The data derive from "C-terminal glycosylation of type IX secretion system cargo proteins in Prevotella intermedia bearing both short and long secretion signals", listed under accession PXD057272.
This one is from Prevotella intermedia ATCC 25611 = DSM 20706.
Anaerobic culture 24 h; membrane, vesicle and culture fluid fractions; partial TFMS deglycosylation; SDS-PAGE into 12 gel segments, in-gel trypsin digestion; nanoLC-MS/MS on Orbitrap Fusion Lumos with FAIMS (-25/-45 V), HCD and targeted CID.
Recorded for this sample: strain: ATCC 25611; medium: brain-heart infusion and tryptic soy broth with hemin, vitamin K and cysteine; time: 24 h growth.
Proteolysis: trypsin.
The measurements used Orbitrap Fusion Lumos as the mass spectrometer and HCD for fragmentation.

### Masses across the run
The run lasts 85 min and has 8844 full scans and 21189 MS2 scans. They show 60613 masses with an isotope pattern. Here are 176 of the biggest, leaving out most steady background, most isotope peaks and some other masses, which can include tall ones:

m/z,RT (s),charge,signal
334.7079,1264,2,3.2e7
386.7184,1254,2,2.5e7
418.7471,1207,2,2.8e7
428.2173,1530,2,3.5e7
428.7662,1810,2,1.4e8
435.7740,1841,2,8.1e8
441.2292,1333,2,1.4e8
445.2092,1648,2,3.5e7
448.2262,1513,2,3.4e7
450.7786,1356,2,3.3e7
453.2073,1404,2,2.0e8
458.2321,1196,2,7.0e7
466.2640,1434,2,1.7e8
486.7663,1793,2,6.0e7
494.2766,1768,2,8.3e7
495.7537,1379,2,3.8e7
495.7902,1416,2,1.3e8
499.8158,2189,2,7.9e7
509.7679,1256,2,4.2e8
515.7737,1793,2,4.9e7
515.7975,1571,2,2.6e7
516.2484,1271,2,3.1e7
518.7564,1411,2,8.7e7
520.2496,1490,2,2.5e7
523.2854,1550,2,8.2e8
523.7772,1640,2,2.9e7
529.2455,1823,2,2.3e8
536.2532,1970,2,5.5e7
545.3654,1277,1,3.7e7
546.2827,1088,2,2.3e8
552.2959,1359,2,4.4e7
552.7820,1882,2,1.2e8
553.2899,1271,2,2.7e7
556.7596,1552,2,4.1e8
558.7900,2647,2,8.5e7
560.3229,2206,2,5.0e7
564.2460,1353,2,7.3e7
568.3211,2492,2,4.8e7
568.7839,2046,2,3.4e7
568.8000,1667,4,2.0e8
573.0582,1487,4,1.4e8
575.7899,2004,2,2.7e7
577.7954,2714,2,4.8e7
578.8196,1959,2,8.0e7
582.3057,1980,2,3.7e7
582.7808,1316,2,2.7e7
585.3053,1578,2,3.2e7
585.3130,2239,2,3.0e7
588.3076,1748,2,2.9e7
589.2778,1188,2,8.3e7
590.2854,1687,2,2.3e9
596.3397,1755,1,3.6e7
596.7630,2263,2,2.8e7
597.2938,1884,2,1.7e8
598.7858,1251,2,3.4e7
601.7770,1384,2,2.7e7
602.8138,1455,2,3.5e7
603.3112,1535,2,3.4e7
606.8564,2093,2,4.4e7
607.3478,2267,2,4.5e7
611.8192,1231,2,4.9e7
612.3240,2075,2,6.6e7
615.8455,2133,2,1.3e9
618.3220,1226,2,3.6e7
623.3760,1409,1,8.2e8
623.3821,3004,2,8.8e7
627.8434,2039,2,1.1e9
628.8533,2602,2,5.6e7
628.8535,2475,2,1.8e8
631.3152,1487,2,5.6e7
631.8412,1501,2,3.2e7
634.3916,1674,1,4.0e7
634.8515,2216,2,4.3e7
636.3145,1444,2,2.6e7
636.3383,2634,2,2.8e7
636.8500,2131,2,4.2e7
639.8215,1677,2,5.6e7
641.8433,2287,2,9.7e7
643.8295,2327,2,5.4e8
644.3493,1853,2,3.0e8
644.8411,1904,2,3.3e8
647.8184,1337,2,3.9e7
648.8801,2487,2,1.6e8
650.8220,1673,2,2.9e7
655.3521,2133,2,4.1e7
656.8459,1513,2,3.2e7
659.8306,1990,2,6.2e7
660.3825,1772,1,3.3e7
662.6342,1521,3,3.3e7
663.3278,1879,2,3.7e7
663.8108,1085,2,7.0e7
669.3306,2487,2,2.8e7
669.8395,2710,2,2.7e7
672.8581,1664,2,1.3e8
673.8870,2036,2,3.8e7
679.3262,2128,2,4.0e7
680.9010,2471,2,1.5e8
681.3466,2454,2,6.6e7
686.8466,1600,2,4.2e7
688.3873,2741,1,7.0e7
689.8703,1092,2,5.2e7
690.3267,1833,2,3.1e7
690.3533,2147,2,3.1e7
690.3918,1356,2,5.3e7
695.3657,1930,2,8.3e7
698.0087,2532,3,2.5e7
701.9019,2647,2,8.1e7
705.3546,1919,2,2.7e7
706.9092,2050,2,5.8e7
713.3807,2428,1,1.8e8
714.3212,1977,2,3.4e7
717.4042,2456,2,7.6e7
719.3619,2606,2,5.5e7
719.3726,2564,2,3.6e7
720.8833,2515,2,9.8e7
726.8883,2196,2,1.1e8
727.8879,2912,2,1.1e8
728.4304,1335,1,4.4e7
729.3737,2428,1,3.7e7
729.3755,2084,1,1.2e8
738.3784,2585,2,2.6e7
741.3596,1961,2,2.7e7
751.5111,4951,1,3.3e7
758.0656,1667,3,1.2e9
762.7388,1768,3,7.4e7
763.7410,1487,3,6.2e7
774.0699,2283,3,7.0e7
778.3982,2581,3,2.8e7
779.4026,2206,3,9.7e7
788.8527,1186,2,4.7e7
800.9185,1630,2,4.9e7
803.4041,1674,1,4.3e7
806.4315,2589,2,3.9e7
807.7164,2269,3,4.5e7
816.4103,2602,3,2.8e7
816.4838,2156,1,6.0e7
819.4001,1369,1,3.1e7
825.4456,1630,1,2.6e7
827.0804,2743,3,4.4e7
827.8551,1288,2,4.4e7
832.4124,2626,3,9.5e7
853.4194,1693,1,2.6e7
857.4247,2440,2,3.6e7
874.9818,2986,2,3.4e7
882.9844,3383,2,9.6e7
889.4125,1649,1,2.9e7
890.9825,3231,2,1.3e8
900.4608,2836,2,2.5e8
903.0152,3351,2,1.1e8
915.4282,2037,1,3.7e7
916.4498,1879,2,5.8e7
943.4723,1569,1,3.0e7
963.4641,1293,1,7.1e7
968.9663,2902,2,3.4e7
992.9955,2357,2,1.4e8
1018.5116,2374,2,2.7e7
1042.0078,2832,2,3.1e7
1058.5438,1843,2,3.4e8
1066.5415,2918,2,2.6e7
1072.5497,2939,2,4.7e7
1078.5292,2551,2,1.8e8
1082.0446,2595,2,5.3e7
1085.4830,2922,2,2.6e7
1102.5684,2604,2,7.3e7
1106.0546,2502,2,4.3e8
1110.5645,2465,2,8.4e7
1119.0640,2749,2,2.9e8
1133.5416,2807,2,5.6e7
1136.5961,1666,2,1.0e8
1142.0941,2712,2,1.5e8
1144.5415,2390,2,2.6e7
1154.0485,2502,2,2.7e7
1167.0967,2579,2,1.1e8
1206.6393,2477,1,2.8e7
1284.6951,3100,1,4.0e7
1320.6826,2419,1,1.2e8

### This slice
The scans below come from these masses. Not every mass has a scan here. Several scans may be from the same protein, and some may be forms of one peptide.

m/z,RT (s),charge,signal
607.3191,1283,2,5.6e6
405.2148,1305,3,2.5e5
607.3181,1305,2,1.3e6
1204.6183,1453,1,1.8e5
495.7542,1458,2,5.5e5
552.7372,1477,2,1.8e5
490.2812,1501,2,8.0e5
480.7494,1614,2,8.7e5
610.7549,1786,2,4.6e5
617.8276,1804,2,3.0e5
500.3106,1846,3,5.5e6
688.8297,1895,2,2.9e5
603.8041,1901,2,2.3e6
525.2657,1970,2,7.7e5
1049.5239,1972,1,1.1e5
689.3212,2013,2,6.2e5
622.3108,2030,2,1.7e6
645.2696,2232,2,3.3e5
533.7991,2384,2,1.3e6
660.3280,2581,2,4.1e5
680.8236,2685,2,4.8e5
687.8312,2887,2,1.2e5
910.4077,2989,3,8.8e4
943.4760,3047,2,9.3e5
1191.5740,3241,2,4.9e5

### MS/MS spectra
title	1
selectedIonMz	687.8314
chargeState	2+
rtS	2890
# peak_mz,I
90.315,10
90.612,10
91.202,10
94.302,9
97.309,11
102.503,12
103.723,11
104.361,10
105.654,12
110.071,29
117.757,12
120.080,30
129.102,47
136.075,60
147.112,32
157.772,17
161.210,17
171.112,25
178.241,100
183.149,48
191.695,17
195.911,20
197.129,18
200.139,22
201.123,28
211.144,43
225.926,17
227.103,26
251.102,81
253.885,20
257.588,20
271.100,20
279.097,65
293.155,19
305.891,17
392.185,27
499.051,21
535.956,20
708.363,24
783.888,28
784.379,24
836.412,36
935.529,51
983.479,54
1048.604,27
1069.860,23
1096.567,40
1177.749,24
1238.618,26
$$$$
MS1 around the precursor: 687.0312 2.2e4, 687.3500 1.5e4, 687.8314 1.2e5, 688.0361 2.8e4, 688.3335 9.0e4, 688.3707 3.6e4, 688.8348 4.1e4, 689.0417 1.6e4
Annotated peaks: {"y1": 147.112, "y6": 708.363, "y7": 836.412, "y8": 983.479, "y9": 1096.567, "b2": 279.097, "b3": 392.185, "y1-18": 129.102, "a2": 251.102, "F immonium": 120.080, "Y immonium": 136.075}
Interpretation: DYLFQE[Methyl]TGPYK - 85%; alternatively something else - 15%
Source protein: Nuclease (nucA, A0A140JTF2)

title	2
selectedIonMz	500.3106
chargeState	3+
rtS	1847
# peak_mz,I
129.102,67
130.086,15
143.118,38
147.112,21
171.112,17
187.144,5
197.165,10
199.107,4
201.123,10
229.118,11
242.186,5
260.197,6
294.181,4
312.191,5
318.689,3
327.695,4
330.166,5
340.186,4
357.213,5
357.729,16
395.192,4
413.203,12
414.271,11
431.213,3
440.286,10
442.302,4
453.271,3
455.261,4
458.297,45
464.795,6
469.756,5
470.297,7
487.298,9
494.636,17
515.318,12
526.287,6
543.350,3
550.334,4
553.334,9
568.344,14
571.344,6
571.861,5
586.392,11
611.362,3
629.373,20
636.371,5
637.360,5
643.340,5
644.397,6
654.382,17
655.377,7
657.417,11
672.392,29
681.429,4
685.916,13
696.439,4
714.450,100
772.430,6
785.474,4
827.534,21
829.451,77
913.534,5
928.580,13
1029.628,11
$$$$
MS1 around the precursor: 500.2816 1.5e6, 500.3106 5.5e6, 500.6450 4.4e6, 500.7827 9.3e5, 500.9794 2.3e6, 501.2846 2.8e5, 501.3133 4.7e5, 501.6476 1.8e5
Annotated peaks: {"y1": 147.112, "y2": 260.197, "y4": 458.297, "y5": 586.392, "y7": 714.450, "y7^2": 357.729, "y8": 827.534, "y8^2": 414.271, "y9": 928.580, "y9^2": 464.795, "y10": 1029.628, "y10^2": 515.318, "y11^2": 571.861, "y12^2": 629.373, "y13^2": 685.916, "b2": 242.186, "b3": 357.213, "b4": 470.297, "b5": 571.344, "b6": 672.392, "b7": 785.474, "b9": 913.534, "y1-18": 129.102, "y1-17": 130.086, "y4-18": 440.286, "y7-18": 696.439, "b3-17": 340.186, "b4-17": 453.271, "b5-18": 553.334, "b6-18": 654.382, "b6-18^2": 327.695, "b12-18^2": 611.362, "a4": 442.302, "a5": 543.350, "a6": 644.397, "prec-17^3": 494.636, "int IG-28": 143.118, "int IG": 171.112, "int PT": 199.107, "int ID-28": 201.123, "int ID": 229.118, "int PTI-18": 294.181, "int PTI": 312.191, "int DIT": 330.166, "int DITT": 431.213}
Interpretation: KIDITTIGAKPTIK - 99%
Source protein: S9 family peptidase (CTM59_08035, A0A2M8TJH4)

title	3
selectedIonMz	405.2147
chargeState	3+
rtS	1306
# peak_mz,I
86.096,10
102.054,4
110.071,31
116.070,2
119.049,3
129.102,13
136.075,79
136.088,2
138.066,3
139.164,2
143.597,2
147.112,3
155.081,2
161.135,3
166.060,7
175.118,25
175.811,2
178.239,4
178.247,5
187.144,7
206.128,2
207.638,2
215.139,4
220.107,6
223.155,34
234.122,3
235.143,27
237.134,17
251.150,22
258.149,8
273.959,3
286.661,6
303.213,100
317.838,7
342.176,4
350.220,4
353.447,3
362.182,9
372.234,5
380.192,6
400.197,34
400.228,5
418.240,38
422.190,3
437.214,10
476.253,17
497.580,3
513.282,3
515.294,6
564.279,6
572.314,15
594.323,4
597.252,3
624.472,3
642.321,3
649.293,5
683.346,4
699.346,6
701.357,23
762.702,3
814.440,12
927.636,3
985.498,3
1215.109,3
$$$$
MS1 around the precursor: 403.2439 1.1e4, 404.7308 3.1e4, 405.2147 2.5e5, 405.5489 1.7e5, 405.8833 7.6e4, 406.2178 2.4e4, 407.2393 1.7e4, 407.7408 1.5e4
Annotated peaks: {"y1": 175.118, "y2": 303.213, "y3": 418.240, "y4": 515.294, "y4^2": 258.149, "y5": 572.314, "y5^2": 286.661, "y6": 701.357, "y7": 814.440, "y8^2": 476.253, "y8^3": 317.838, "b3": 400.197, "b4": 513.282, "b5": 642.321, "b6": 699.346, "y2-17^2": 143.597, "y3-18": 400.228, "y6-18": 683.346, "y6-18^2": 342.176, "a2": 235.143, "int GP": 155.081, "int HI-28": 223.155, "int VH": 237.134, "int HI": 251.150, "int VHI": 350.220, "int HIE-18": 362.182, "int HIE": 380.192, "int HIEG": 437.214, "L/I immonium": 86.096, "E immonium": 102.054, "H immonium": 110.071, "Y immonium": 136.075}
Interpretation: YVHIEGPDKR - 99%
Source protein: Nuclease (nucA, A0A140JTF2)

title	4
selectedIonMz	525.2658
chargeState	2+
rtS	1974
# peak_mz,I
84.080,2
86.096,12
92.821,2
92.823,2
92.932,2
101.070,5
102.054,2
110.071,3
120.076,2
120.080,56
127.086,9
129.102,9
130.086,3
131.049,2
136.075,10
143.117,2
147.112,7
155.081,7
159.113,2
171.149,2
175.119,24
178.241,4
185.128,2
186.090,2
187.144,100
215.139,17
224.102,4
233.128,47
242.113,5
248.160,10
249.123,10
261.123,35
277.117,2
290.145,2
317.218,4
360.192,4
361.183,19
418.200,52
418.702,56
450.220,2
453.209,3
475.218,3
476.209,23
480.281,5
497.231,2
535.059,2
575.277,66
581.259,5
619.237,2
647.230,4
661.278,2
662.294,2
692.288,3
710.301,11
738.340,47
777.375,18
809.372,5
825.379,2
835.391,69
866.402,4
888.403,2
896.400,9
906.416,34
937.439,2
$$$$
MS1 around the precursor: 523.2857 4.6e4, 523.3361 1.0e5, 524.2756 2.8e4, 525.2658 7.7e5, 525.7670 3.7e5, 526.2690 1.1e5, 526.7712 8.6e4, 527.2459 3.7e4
Annotated peaks: {"y1": 175.119, "y2": 290.145, "y3": 361.183, "y4": 476.209, "y5": 575.277, "y6": 738.340, "y7": 835.391, "y7^2": 418.200, "b2": 215.139, "a2": 187.144, "int PY-28": 233.128, "int PY": 261.123, "int PYV": 360.192, "int PYVD": 475.218, "int PYVDAD": 661.278, "L/I immonium": 86.096, "Y immonium": 136.075, "y7^2+i": 418.702}
Interpretation: TLPYVDADR - 99%
Source protein: S9 family peptidase (CTM59_08035, A0A2M8TJH4)

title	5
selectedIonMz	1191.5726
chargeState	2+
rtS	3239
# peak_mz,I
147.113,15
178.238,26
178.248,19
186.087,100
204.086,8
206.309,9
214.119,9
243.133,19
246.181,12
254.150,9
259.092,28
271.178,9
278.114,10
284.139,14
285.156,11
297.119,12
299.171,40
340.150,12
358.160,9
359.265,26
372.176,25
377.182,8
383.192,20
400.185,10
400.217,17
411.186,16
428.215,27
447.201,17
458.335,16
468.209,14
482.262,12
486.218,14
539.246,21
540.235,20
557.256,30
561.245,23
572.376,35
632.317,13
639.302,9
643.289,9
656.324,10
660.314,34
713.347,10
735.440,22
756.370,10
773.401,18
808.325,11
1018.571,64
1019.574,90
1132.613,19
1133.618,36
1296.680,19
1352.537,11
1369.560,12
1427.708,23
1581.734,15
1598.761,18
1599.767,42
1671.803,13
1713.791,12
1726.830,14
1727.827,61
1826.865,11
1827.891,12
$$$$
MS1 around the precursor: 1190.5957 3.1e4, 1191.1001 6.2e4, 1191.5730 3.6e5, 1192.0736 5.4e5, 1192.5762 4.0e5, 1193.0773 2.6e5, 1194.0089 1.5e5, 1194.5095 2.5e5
Annotated peaks: {"y1": 147.113, "y2": 246.181, "y3": 359.265, "y4": 458.335, "y5": 572.376, "y6": 735.440, "y8": 1018.571, "y9": 1132.613, "y13": 1598.761, "y15": 1726.830, "b2": 186.087, "b3": 299.171, "b4": 428.215, "b5": 557.256, "b6": 656.324, "b7": 713.347, "y13-17": 1581.734, "b4-17": 411.186, "b5-18": 539.246, "b5-17": 540.235, "b6-17": 639.302, "a3": 271.178, "a4": 400.217, "int NV": 214.119, "int IE": 243.133, "int EE": 259.092, "int YN": 278.114, "int PW": 284.139, "int VGAG": 285.156, "int EEV-18": 340.150, "int EEV": 358.160, "int IEE": 372.176, "int YNV": 377.182, "int PWY": 447.201, "int NIEE": 486.218, "int YNPW": 561.245, "int PWYNV": 660.314, "int PWYNVL": 773.401}
Interpretation: ANIEEVGAGDMYNPWYNVLVK - 99%
Source protein: Nuclease (nucA, A0A140JTF2)

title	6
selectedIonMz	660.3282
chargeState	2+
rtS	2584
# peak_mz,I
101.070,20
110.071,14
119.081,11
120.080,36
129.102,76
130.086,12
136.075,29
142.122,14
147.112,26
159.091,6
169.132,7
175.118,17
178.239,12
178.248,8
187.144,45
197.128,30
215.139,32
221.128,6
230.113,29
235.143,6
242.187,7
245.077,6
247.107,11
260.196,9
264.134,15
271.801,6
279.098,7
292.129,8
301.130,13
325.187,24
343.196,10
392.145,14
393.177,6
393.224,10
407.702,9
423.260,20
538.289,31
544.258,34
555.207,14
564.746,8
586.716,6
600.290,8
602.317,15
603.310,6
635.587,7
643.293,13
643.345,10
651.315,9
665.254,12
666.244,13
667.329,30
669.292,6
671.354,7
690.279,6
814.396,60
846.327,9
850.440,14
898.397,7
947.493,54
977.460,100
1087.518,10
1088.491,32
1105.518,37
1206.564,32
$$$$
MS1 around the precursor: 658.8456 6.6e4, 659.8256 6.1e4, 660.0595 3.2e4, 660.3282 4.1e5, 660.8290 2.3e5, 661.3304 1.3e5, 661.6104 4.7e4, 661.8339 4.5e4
Annotated peaks: {"y1": 147.112, "y2": 260.196, "y3": 423.260, "y4": 538.289, "y5": 667.329, "y6": 814.396, "y6^2": 407.702, "y7": 977.460, "y8": 1105.518, "y9": 1206.564, "b2": 215.139, "b3": 343.196, "y1-18": 129.102, "y1-17": 130.086, "y2-18": 242.187, "y8-17": 1088.491, "y8-18^2": 544.258, "b2-18": 197.128, "b3-18": 325.187, "a2": 187.144, "int TQ": 230.113, "int ED": 245.077, "int QY-28": 264.134, "int DY": 279.098, "int QY": 292.129, "int FED": 392.145, "int TQY": 393.177, "int YFED": 555.207, "Q immonium": 101.070, "F immonium": 120.080, "Y immonium": 136.075}
Interpretation: ITQYFEDYLK - 99%
Source protein: S9 family peptidase (CTM59_08035, A0A2M8TJH4)

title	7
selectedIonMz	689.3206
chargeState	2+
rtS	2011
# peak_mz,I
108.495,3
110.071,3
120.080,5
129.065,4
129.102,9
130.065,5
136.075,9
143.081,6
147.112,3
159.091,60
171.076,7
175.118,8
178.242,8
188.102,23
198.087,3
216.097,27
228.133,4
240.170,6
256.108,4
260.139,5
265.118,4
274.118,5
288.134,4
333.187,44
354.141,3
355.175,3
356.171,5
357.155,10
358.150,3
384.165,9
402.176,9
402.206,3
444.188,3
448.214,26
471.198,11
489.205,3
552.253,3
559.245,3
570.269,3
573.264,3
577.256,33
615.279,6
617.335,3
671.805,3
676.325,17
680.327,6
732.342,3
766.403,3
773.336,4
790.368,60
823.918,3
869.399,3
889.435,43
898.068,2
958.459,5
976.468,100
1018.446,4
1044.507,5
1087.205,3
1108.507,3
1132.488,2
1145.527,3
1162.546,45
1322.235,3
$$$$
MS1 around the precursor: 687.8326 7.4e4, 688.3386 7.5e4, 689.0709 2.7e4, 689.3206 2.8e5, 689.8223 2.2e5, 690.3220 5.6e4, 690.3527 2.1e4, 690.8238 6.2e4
Annotated peaks: {"y1": 175.118, "y3": 333.187, "y4": 448.214, "y5": 577.256, "y6": 676.325, "y7": 790.368, "y8": 889.435, "y9": 976.468, "y10": 1162.546, "b2": 216.097, "b3": 402.176, "b4": 489.205, "y5-18": 559.245, "y7-17": 773.336, "y9-18": 958.459, "y10-17": 1145.527, "y10-17^2": 573.264, "b2-18": 198.087, "b3-18": 384.165, "b4-18": 471.198, "b5-18": 570.269, "a2": 188.102, "int WS-18": 256.108, "int TW-28": 260.139, "int WS": 274.118, "int TW": 288.134, "W immonium": 159.091}
Interpretation: NTWSVNVEN[Deamidated]GTR - 99%
Source protein: S9 family peptidase (CTM59_08035, A0A2M8TJH4)

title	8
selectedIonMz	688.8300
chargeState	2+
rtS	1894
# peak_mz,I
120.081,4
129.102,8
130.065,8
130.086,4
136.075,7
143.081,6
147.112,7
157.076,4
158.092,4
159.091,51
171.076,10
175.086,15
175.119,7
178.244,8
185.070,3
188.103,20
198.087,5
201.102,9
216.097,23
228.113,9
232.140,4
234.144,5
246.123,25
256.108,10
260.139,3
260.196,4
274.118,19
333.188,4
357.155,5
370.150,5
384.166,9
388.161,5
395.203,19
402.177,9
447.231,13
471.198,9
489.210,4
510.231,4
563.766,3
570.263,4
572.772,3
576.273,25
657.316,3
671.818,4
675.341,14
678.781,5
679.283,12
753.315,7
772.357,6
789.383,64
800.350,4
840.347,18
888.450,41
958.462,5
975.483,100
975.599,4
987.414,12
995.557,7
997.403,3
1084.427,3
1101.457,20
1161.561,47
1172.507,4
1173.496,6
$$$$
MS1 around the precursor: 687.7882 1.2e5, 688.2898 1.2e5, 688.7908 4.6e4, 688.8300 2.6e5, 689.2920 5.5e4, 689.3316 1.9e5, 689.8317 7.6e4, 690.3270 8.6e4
Relative to scan 7, the neutral mass is about 0.98 Da lighter. The peaks in common include scan 7's b2, b3, b4, y1 and y3. Moved by the same mass: that scan's y4 to 447.231, y5 to 576.273, y6 to 675.341, y7 to 789.383, y8 to 888.450.
Annotated peaks: {"y1": 175.119, "y3": 333.188, "y4": 447.231, "y5": 576.273, "y6": 675.341, "y7": 789.383, "y8": 888.450, "y9": 975.483, "y10": 1161.561, "b2": 216.097, "b3": 402.177, "b4": 489.210, "y1-17": 158.092, "y7-17": 772.357, "y9-17": 958.462, "y10-17^2": 572.772, "b2-18": 198.087, "b3-18": 384.166, "b4-18": 471.198, "b5-18": 570.263, "a2": 188.103, "int WS-28": 246.123, "int WS-18": 256.108, "int WS": 274.118, "W immonium": 159.091}
Interpretation: NTWSVNVENGTR - 99%
Source protein: S9 family peptidase (CTM59_08035, A0A2M8TJH4)

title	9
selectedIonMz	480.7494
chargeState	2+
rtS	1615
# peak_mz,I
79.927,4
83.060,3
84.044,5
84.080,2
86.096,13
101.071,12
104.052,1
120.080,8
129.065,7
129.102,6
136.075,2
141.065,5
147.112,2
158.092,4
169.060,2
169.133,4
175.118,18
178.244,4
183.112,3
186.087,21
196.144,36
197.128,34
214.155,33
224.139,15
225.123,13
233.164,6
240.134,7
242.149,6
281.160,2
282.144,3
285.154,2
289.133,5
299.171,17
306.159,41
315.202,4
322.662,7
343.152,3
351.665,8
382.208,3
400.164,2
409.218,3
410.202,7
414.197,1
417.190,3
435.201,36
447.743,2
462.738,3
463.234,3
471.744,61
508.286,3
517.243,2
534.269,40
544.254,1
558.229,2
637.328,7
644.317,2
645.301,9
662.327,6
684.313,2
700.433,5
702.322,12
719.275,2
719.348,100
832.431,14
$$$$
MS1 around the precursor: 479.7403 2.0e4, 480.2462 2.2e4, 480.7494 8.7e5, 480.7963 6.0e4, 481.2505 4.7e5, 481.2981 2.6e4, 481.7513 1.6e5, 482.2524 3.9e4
Annotated peaks: {"y1": 175.118, "y2": 306.159, "y3": 435.201, "y4": 534.269, "y5": 662.327, "y6": 719.348, "y7": 832.431, "b2": 242.149, "b3": 299.171, "y1-17": 158.092, "y2-17": 289.133, "y3-18": 417.190, "y4-17": 517.243, "y5-18": 644.317, "y5-17": 645.301, "y5-18^2": 322.662, "y6-17": 702.322, "y6-17^2": 351.665, "b2-18": 224.139, "b2-17": 225.123, "b3-18": 281.160, "b3-17": 282.144, "b4-18": 409.218, "b4-17": 410.202, "b5-18": 508.286, "b6-18": 637.328, "a1": 101.071, "a2": 214.155, "prec-18^2": 471.744, "int GQ": 186.087, "int GQV": 285.154, "int GQVE": 414.197, "E-18 immonium": 84.044, "L/I immonium": 86.096, "M immonium": 104.052}
Interpretation: QLGQVEMR - 99%
Source protein: S9 family peptidase (CTM59_08035, A0A2M8TJH4)

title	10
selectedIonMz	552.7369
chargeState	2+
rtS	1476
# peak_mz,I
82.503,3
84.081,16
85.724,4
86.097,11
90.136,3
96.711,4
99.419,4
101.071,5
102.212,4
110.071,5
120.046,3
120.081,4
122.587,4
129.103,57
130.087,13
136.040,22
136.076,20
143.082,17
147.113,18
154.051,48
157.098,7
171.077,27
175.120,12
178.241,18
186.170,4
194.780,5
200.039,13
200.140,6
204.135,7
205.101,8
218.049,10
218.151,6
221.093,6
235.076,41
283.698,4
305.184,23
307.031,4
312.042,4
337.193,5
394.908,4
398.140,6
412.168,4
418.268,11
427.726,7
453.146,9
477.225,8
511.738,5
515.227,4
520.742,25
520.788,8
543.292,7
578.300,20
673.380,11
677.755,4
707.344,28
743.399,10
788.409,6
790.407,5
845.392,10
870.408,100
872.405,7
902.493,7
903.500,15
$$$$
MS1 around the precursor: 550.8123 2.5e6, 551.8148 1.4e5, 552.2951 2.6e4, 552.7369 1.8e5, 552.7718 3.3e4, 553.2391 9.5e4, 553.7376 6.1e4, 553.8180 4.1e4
Annotated peaks: {"y1": 147.113, "y2": 218.151, "y3": 305.184, "y4": 418.268, "y5": 578.300, "y6": 707.344, "y7": 870.408, "b2": 235.076, "b3": 398.140, "y1-18": 129.103, "y1-17": 130.087, "y2-18": 200.140, "b2-64": 171.077, "prec-64^2": 520.742, "int YEC[Carbamidomethyl]": 453.146, "K-17 immonium": 84.081, "L/I immonium": 86.097, "Y immonium": 136.076}
Interpretation: SM[Oxidation]YEC[Carbamidomethyl]LSAK - 99%
Source protein: Nuclease (nucA, A0A140JTF2)

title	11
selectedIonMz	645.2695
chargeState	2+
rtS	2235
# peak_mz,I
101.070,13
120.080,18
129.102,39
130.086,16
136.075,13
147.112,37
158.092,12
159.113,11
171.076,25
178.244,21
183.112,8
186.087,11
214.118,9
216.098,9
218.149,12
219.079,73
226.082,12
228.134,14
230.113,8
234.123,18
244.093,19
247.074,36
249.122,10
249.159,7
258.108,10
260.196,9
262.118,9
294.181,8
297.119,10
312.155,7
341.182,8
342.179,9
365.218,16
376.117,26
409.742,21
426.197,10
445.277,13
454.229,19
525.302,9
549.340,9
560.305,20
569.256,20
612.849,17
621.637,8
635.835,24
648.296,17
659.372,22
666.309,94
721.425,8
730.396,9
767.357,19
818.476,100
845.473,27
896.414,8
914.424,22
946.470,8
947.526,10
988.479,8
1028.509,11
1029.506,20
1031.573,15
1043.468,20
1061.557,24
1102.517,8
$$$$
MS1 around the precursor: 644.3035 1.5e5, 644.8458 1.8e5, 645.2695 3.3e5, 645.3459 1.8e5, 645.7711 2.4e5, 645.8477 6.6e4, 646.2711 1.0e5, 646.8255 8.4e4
Annotated peaks: {"y1": 147.112, "y4": 454.229, "y5": 569.256, "y6": 666.309, "y7": 767.357, "y8": 914.424, "y9": 1043.468, "b2": 247.074, "b3": 376.117, "y1-18": 129.102, "y1-17": 130.086, "y6-18": 648.296, "y8-18": 896.414, "a2": 219.079, "F immonium": 120.080, "Y immonium": 136.075}
Interpretation: DMEFTPDGSYK - 99%
Source protein: Nuclease (nucA, A0A140JTF2)

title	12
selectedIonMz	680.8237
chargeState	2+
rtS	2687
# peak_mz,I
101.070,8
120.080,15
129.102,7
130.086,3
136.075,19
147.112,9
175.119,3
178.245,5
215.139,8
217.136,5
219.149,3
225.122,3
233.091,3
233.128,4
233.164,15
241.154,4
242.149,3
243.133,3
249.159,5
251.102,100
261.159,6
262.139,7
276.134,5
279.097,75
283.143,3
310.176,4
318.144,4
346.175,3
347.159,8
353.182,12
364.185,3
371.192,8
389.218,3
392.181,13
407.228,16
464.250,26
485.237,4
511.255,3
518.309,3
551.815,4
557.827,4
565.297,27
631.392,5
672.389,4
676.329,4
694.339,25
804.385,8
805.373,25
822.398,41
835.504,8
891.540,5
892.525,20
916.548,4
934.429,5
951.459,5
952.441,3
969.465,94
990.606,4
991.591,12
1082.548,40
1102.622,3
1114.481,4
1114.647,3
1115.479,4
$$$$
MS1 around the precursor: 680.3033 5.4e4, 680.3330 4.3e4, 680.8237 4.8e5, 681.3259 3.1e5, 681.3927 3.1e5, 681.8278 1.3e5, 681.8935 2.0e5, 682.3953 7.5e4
Against scan 1, the neutral mass is about 14.02 Da lighter. Shared peaks include that scan's b2, b3 and y1. Moved by the same mass: that scan's y6 to 694.339, y7 to 822.398, y8 to 969.465, y9 to 1082.548.
Annotated peaks: {"y1": 147.112, "y2": 310.176, "y3": 407.228, "y4": 464.250, "y5": 565.297, "y6": 694.339, "y7": 822.398, "y8": 969.465, "y8^2": 485.237, "y9": 1082.548, "b2": 279.097, "b3": 392.181, "y1-18": 129.102, "y1-17": 130.086, "y3-18": 389.218, "y6-18": 676.329, "y7-18": 804.385, "y7-17": 805.373, "y8-18": 951.459, "y8-17": 952.441, "a2": 251.102, "a3": 364.185, "int LF-28": 233.164, "int LF": 261.159, "int FQ": 276.134, "int GPY": 318.144, "Q immonium": 101.070, "F immonium": 120.080, "Y immonium": 136.075}
Interpretation: DYLFQETGPYK - 99%
Source protein: Nuclease (nucA, A0A140JTF2)

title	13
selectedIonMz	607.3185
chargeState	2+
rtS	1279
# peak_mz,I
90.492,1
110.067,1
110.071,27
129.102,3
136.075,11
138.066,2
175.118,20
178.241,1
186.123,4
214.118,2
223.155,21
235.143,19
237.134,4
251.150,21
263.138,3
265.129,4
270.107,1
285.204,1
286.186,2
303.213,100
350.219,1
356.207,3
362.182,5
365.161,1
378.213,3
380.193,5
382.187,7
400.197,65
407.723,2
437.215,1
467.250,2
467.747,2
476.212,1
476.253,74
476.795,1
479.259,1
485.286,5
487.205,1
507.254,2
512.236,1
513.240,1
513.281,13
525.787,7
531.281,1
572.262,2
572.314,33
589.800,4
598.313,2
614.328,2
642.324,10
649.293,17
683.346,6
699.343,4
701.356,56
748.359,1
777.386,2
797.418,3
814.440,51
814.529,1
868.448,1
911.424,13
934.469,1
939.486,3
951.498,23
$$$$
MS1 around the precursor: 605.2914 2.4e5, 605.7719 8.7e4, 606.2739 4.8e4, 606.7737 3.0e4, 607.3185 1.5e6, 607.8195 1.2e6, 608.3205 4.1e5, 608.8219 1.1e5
The same neutral mass as scan 3, at another charge and at about the same time. Recurring here: that scan's b5, b6, y1, y2, y5, y6, y7 and y8^2.
Annotated peaks: {"y1": 175.118, "y2": 303.213, "y5": 572.314, "y6": 701.356, "y7": 814.440, "y7^2": 407.723, "y8": 951.498, "y8^2": 476.253, "y9^2": 525.787, "b2": 263.138, "b3": 400.197, "b4": 513.281, "b5": 642.324, "b6": 699.343, "b8": 911.424, "y2-18": 285.204, "y2-17": 286.186, "y6-18": 683.346, "y7-17": 797.418, "y8-17": 934.469, "y8-18^2": 467.250, "b3-18": 382.187, "a2": 235.143, "a4": 485.286, "a5": 614.328, "prec-18^2": 598.313, "int HI-28": 223.155, "int VH": 237.134, "int HI": 251.150, "int GPD": 270.107, "int VHI": 350.219, "int HIE-18": 362.182, "int HIE": 380.193, "int HIEG": 437.215, "int VHIE": 479.259, "H immonium": 110.071, "Y immonium": 136.075}
Interpretation: YVHIEGPDKR - 99%
Source protein: Nuclease (nucA, A0A140JTF2)

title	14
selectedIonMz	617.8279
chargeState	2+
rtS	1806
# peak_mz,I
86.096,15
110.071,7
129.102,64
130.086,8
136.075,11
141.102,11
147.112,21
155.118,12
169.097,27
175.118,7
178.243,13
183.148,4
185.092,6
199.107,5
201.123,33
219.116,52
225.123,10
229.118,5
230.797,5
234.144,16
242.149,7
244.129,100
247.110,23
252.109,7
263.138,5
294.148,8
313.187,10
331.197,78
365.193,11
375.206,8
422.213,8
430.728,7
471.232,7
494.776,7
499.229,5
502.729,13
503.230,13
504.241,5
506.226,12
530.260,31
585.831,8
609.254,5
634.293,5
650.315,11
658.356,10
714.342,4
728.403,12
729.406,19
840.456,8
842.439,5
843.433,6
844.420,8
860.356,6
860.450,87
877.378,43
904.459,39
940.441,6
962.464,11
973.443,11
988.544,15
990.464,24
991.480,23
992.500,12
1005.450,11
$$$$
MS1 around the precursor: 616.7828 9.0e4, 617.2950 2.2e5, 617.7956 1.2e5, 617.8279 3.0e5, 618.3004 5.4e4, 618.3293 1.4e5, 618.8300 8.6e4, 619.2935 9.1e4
Annotated peaks: {"y1": 147.112, "y2": 234.144, "y3": 331.197, "y6": 650.315, "y8": 860.450, "y8^2": 430.728, "y9": 988.544, "y9^2": 494.776, "b2": 247.110, "b3": 375.206, "b8": 904.459, "y1-18": 129.102, "y1-17": 130.086, "y3-18": 313.187, "y8-18": 842.439, "y8-17^2": 422.213, "b8-64": 840.456, "a2": 219.116, "prec-64^2": 585.831, "int PIGFD": 530.260, "L/I immonium": 86.096}
Interpretation: M[Oxidation]VKPIGFDPSK - 99%
Source protein: S9 family peptidase (CTM59_08035, A0A2M8TJH4)

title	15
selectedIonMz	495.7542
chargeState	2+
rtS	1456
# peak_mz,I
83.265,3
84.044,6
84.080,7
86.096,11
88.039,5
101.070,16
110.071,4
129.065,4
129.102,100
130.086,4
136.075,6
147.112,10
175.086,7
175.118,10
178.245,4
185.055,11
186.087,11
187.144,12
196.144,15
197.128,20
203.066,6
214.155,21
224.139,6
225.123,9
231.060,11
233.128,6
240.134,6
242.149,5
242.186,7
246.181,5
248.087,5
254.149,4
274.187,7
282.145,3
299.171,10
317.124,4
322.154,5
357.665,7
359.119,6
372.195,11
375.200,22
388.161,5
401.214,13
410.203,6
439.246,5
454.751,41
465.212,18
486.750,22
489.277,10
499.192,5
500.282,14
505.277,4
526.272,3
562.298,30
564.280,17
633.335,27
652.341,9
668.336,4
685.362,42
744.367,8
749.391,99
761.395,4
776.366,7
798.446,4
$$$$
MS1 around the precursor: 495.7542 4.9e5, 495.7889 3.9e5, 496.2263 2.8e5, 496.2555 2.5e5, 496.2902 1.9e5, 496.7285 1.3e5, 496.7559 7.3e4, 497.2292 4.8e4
Compared with scan 9, this peptide measures about 30.01 Da heavier. Shared peaks include scan 9's b2, b3 and y1. Moved by the same mass: that scan's y3 to 465.212, y4 to 564.280.
Annotated peaks: {"y1": 175.118, "y2": 322.154, "y3": 465.212, "y4": 564.280, "b2": 242.149, "b3": 299.171, "y3-64": 401.214, "y4-64": 500.282, "y6-64": 685.362, "y7-64": 798.446, "b2-18": 224.139, "b2-17": 225.123, "b3-17": 282.145, "b4-17": 410.203, "a1": 101.070, "a2": 214.155, "prec-18^2": 486.750, "Q-17 immonium": 84.044, "L/I immonium": 86.096}
Interpretation: QLGQVE[Methyl]M[Oxidation]R - 75%; alternatively something else - 25%
Source protein: S9 family peptidase (CTM59_08035, A0A2M8TJH4), if the peptide is right

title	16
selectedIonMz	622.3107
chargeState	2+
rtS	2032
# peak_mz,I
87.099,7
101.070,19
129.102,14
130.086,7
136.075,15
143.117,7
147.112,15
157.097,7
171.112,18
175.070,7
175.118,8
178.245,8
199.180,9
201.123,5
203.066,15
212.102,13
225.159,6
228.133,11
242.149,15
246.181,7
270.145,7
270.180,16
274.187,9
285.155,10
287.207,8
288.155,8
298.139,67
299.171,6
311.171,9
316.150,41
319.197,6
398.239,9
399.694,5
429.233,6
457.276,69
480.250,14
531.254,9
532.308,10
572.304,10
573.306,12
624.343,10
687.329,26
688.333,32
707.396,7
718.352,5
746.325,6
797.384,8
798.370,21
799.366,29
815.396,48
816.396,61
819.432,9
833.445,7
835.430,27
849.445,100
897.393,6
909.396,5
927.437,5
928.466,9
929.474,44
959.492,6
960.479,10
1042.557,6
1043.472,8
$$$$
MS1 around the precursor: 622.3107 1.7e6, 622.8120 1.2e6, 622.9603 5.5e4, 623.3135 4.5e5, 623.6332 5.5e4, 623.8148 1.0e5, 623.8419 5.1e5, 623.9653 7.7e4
Annotated peaks: {"y1": 147.112, "y2": 246.181, "y4": 457.276, "y5": 572.304, "y6": 687.329, "y8": 928.466, "b2": 203.066, "b3": 316.150, "b4": 429.233, "y1-18": 129.102, "y1-17": 130.086, "y7-18": 797.384, "b3-18": 298.139, "a2": 175.070, "a3": 288.155, "int PNV": 311.171, "Q immonium": 101.070}
Interpretation: DSLLQDDPNVK - 99%
Source protein: Nuclease (nucA, A0A140JTF2)

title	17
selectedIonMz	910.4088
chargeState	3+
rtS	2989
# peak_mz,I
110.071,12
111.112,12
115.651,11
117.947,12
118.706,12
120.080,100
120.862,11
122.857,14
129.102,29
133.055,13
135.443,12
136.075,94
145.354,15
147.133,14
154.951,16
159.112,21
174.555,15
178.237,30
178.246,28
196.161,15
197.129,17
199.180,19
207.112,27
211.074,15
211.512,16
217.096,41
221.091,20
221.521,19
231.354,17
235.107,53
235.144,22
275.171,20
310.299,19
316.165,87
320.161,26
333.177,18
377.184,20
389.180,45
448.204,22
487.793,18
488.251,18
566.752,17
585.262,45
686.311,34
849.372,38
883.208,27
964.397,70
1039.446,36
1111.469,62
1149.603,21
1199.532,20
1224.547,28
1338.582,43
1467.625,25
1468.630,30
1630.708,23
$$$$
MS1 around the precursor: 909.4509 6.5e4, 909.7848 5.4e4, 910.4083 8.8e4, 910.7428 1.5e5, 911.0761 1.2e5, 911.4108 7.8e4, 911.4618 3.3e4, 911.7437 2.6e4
Annotated peaks: {"y3": 333.177, "y4": 448.204, "y5": 585.262, "y6": 686.311, "y7": 849.372, "y8": 964.397, "y9": 1111.469, "y10": 1224.547, "y11": 1338.582, "y12": 1467.625, "b2": 235.107, "y1-18": 129.102, "b2-18": 217.096, "b3-18": 316.165, "a2": 207.112, "int YG": 221.091, "int VYG": 320.161, "int YGVG": 377.184, "H immonium": 110.071, "F immonium": 120.080, "Y immonium": 136.075, "y12+i": 1468.630}
Interpretation: FSVYGVGFYNQENLFDYTHDEGK - 99%
Source protein: Nuclease (nucA, A0A140JTF2)

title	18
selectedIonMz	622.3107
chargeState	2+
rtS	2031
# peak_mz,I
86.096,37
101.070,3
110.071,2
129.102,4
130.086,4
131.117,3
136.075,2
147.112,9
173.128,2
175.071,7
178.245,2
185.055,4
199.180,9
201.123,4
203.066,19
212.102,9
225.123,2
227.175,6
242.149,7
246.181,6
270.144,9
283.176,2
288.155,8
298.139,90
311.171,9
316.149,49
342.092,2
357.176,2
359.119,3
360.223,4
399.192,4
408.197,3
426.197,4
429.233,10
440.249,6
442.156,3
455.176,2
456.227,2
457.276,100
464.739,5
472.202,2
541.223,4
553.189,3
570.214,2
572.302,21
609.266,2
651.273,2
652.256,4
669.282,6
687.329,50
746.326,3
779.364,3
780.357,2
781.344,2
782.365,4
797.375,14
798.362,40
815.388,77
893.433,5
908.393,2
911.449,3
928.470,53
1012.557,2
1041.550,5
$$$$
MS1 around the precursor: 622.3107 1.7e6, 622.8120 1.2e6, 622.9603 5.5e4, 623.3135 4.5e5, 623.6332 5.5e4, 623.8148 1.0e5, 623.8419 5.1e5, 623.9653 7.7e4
The same precursor as scan 16 and at about the same time. Recurring here: scan 16's b3, b4, y1, y2, y4, y5, y6 and y8.
Annotated peaks: {"y1": 147.112, "y2": 246.181, "y3": 360.223, "y4": 457.276, "y5": 572.302, "y6": 687.329, "y7": 815.388, "y7^2": 408.197, "y8": 928.470, "y8^2": 464.739, "y9": 1041.550, "b2": 203.066, "b3": 316.149, "b4": 429.233, "y1-18": 129.102, "y1-17": 130.086, "y4-17": 440.249, "y7-18": 797.375, "y7-17": 798.362, "y7-18^2": 399.192, "y8-17": 911.449, "y8-17^2": 456.227, "b2-18": 185.055, "b3-18": 298.139, "a2": 175.071, "a3": 288.155, "int SL-28": 173.128, "int LL-28": 199.180, "int SL": 201.123, "int PN": 212.102, "int LL": 227.175, "int LQ": 242.149, "int PNV": 311.171, "int LQD": 357.176, "int QDD": 359.119, "int DPNV": 426.197, "int DDPN": 442.156, "int LQDD": 472.202, "L/I immonium": 86.096, "Q immonium": 101.070}
Interpretation: DSLLQDDPNVK - 99%
Source protein: Nuclease (nucA, A0A140JTF2)

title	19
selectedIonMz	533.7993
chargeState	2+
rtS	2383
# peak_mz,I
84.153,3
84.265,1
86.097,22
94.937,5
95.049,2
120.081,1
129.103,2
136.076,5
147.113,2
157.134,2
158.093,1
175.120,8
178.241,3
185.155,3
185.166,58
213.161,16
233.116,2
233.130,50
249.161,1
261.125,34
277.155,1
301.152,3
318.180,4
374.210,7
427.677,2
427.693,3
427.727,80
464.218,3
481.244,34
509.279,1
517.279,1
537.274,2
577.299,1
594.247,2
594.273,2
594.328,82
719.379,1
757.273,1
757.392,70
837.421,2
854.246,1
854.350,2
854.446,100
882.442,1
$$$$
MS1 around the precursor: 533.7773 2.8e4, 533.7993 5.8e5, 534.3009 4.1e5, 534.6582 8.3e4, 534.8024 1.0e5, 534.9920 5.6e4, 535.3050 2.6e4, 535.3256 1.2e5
Annotated peaks: {"y1": 175.120, "y2": 318.180, "y3": 481.244, "y4": 594.328, "y5": 757.392, "y6": 854.446, "y6^2": 427.727, "b2": 213.161, "y1-17": 158.093, "y2-17": 301.152, "y3-17": 464.218, "y4-17": 577.299, "y6-17": 837.421, "a2": 185.166, "int PY-28": 233.130, "int YI-28": 249.161, "int PY": 261.125, "int YI": 277.155, "int PYI": 374.210, "int PYIY": 537.274, "L/I immonium": 86.097, "Y immonium": 136.076}
Interpretation: LVPYIYE[Methyl]R - 90%
Source protein: Nuclease (nucA, A0A140JTF2)

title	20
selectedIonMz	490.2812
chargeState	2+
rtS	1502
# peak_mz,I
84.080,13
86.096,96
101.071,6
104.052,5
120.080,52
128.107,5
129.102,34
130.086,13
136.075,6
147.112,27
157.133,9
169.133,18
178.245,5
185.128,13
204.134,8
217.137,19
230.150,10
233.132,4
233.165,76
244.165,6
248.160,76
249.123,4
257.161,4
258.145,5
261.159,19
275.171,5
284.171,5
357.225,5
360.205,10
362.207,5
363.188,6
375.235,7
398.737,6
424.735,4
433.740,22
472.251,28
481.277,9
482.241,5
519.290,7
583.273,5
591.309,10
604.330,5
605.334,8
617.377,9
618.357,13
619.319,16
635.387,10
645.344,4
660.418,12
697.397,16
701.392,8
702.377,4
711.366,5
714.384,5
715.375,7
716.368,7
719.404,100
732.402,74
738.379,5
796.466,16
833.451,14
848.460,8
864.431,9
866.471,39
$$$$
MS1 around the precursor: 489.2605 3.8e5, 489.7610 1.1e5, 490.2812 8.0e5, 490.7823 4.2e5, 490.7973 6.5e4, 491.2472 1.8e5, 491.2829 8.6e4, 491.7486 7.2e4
Annotated peaks: {"y1": 147.112, "y2": 248.160, "y3": 363.188, "y4": 519.290, "y5": 618.357, "y6": 719.404, "y6^2": 360.205, "y7": 866.471, "y7^2": 433.740, "b2": 261.159, "b3": 362.207, "b5": 617.377, "b6": 732.402, "b7": 833.451, "y1-18": 129.102, "y1-17": 130.086, "y2-18": 230.150, "y6-18": 701.392, "y6-17": 702.377, "y7-18": 848.460, "y7-18^2": 424.735, "b6-17": 715.375, "a2": 233.165, "prec-18^2": 481.277, "int FT": 249.123, "int TVR": 357.225, "int TVRD": 472.251, "K-17 immonium": 84.080, "L/I immonium": 86.096, "F immonium": 120.080}
Interpretation: LFTVRDTK - 99%
Source protein: Nuclease (nucA, A0A140JTF2)

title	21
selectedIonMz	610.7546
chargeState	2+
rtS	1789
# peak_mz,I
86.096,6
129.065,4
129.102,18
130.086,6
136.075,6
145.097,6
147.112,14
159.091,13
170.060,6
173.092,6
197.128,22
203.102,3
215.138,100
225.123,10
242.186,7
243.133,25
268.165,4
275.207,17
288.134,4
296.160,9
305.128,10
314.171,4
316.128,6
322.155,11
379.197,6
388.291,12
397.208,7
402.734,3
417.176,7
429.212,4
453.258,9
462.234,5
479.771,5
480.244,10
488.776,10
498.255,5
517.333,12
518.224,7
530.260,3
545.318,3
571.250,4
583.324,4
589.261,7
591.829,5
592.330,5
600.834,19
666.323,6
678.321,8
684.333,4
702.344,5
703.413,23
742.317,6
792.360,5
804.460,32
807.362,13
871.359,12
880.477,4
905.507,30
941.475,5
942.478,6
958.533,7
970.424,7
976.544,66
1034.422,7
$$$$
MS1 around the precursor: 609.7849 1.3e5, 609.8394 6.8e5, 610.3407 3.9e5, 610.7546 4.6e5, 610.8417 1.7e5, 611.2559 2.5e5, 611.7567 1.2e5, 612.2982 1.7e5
Annotated peaks: {"y6": 742.317, "y7": 871.359, "y8": 1034.422, "y6-64": 678.321, "y7-64": 807.362, "y8-64": 970.424, "a2": 322.155, "Y immonium": 136.075, "W immonium": 159.091}
Interpretation: WYEAM[Oxidation]YGER - 90%
Source protein: S9 family peptidase (CTM59_08035, A0A2M8TJH4)
Likely interfering peptide: EIATTWEIKK/2 at m/z 609.84, with y1 147.112, b2 243.133, y2 275.207, b3 314.171, y3 388.291, y4 517.333, b6 702.344, y5 703.413, y6 804.460, y7 905.507, y8 976.544

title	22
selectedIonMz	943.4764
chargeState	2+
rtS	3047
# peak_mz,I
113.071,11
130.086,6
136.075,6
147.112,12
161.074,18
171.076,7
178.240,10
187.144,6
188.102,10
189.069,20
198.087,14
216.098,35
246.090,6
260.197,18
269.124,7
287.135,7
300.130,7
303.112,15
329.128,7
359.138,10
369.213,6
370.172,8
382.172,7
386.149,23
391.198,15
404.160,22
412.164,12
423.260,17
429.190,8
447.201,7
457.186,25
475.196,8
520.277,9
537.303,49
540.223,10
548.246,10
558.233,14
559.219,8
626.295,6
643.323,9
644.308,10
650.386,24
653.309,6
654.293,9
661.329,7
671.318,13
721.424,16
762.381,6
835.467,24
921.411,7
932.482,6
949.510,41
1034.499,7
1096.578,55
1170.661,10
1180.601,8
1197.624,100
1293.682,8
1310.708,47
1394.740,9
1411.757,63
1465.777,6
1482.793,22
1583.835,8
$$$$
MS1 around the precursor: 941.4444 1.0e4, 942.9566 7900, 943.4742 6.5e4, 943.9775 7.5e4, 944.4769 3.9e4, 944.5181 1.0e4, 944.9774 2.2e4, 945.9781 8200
Annotated peaks: {"y1": 147.112, "y2": 260.197, "y3": 423.260, "y4": 537.303, "y5": 650.386, "y6": 721.424, "y7": 835.467, "y8": 949.510, "y9": 1096.578, "y10": 1197.624, "y11": 1310.708, "y12": 1411.757, "y13": 1482.793, "y14": 1583.835, "b2": 189.069, "b3": 303.112, "b4": 404.160, "b5": 475.196, "y1-17": 130.086, "y4-17": 520.277, "y8-17": 932.482, "y10-17": 1180.601, "y11-17": 1293.682, "y12-17": 1394.740, "y13-17": 1465.777, "b4-18": 386.149, "b5-18": 457.186, "b6-18": 558.233, "b6-17": 559.219, "b7-18": 671.318, "a2": 161.074, "a5": 447.201, "int NT-28": 188.102, "int NT-18": 198.087, "int NT": 216.098, "int MN": 246.090, "int NTA-18": 269.124, "int NTA": 287.135, "int NNA": 300.130, "int LNY": 391.198, "Y immonium": 136.075}
Interpretation: GMNTATLTFNNALNYLK - 99%
Source protein: DNA-binding protein (CTI16_05015, A0AAJ3RKI0)

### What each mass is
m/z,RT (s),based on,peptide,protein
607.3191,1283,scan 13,YVHIEGPDKR,nucA
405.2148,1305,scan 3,YVHIEGPDKR,nucA
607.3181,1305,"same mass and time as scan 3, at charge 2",YVHIEGPDKR,nucA
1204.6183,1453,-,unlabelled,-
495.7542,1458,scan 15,QLGQVE[Methyl]M[Oxidation]R (uncertain),"S9 family peptidase (A0A2M8TJH4), if the peptide is right"
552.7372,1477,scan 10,SM[Oxidation]YEC[Carbamidomethyl]LSAK,nucA
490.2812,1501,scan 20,LFTVRDTK,nucA
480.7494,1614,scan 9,QLGQVEMR,S9 family peptidase (A0A2M8TJH4)
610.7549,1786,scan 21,WYEAM[Oxidation]YGER,S9 family peptidase (A0A2M8TJH4)
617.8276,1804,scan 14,M[Oxidation]VKPIGFDPSK,S9 family peptidase (A0A2M8TJH4)
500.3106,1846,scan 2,KIDITTIGAKPTIK,S9 family peptidase (A0A2M8TJH4)
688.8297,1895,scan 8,NTWSVNVENGTR,S9 family peptidase (A0A2M8TJH4)
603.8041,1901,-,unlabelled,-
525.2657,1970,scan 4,TLPYVDADR,S9 family peptidase (A0A2M8TJH4)
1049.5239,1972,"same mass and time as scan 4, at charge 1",TLPYVDADR,S9 family peptidase (A0A2M8TJH4)
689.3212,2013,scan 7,NTWSVNVEN[Deamidated]GTR,S9 family peptidase (A0A2M8TJH4)
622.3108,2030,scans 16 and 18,DSLLQDDPNVK,nucA
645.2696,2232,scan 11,DMEFTPDGSYK,nucA
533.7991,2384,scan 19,LVPYIYE[Methyl]R,nucA
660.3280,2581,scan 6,ITQYFEDYLK,S9 family peptidase (A0A2M8TJH4)
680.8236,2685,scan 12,DYLFQETGPYK,nucA
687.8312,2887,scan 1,DYLFQE[Methyl]TGPYK,nucA
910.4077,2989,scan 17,FSVYGVGFYNQENLFDYTHDEGK,nucA
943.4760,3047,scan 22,GMNTATLTFNNALNYLK,DNA-binding protein (A0AAJ3RKI0)
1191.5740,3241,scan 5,ANIEEVGAGDMYNPWYNVLVK,nucA

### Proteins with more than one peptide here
- Scans 1, 3, 5, 10, 11, 12, 13, 16, 17, 18, 19 and 20: 9 peptides of Nuclease (nucA, A0A140JTF2). These scans cover residues 33-55, 57-67, 127-136, 148-163, 215-225, 240-269 and 316-326 of its 357 residues.
- Scans 2, 4, 6, 7, 8, 9, 14 and 21: 7 peptides of S9 family peptidase (CTM59_08035, A0A2M8TJH4). These scans cover residues 408-419, 452-465, 500-510, 571-578, 589-597, 635-643 and 725-734 of its 734 residues. Scan 15 may belong here too.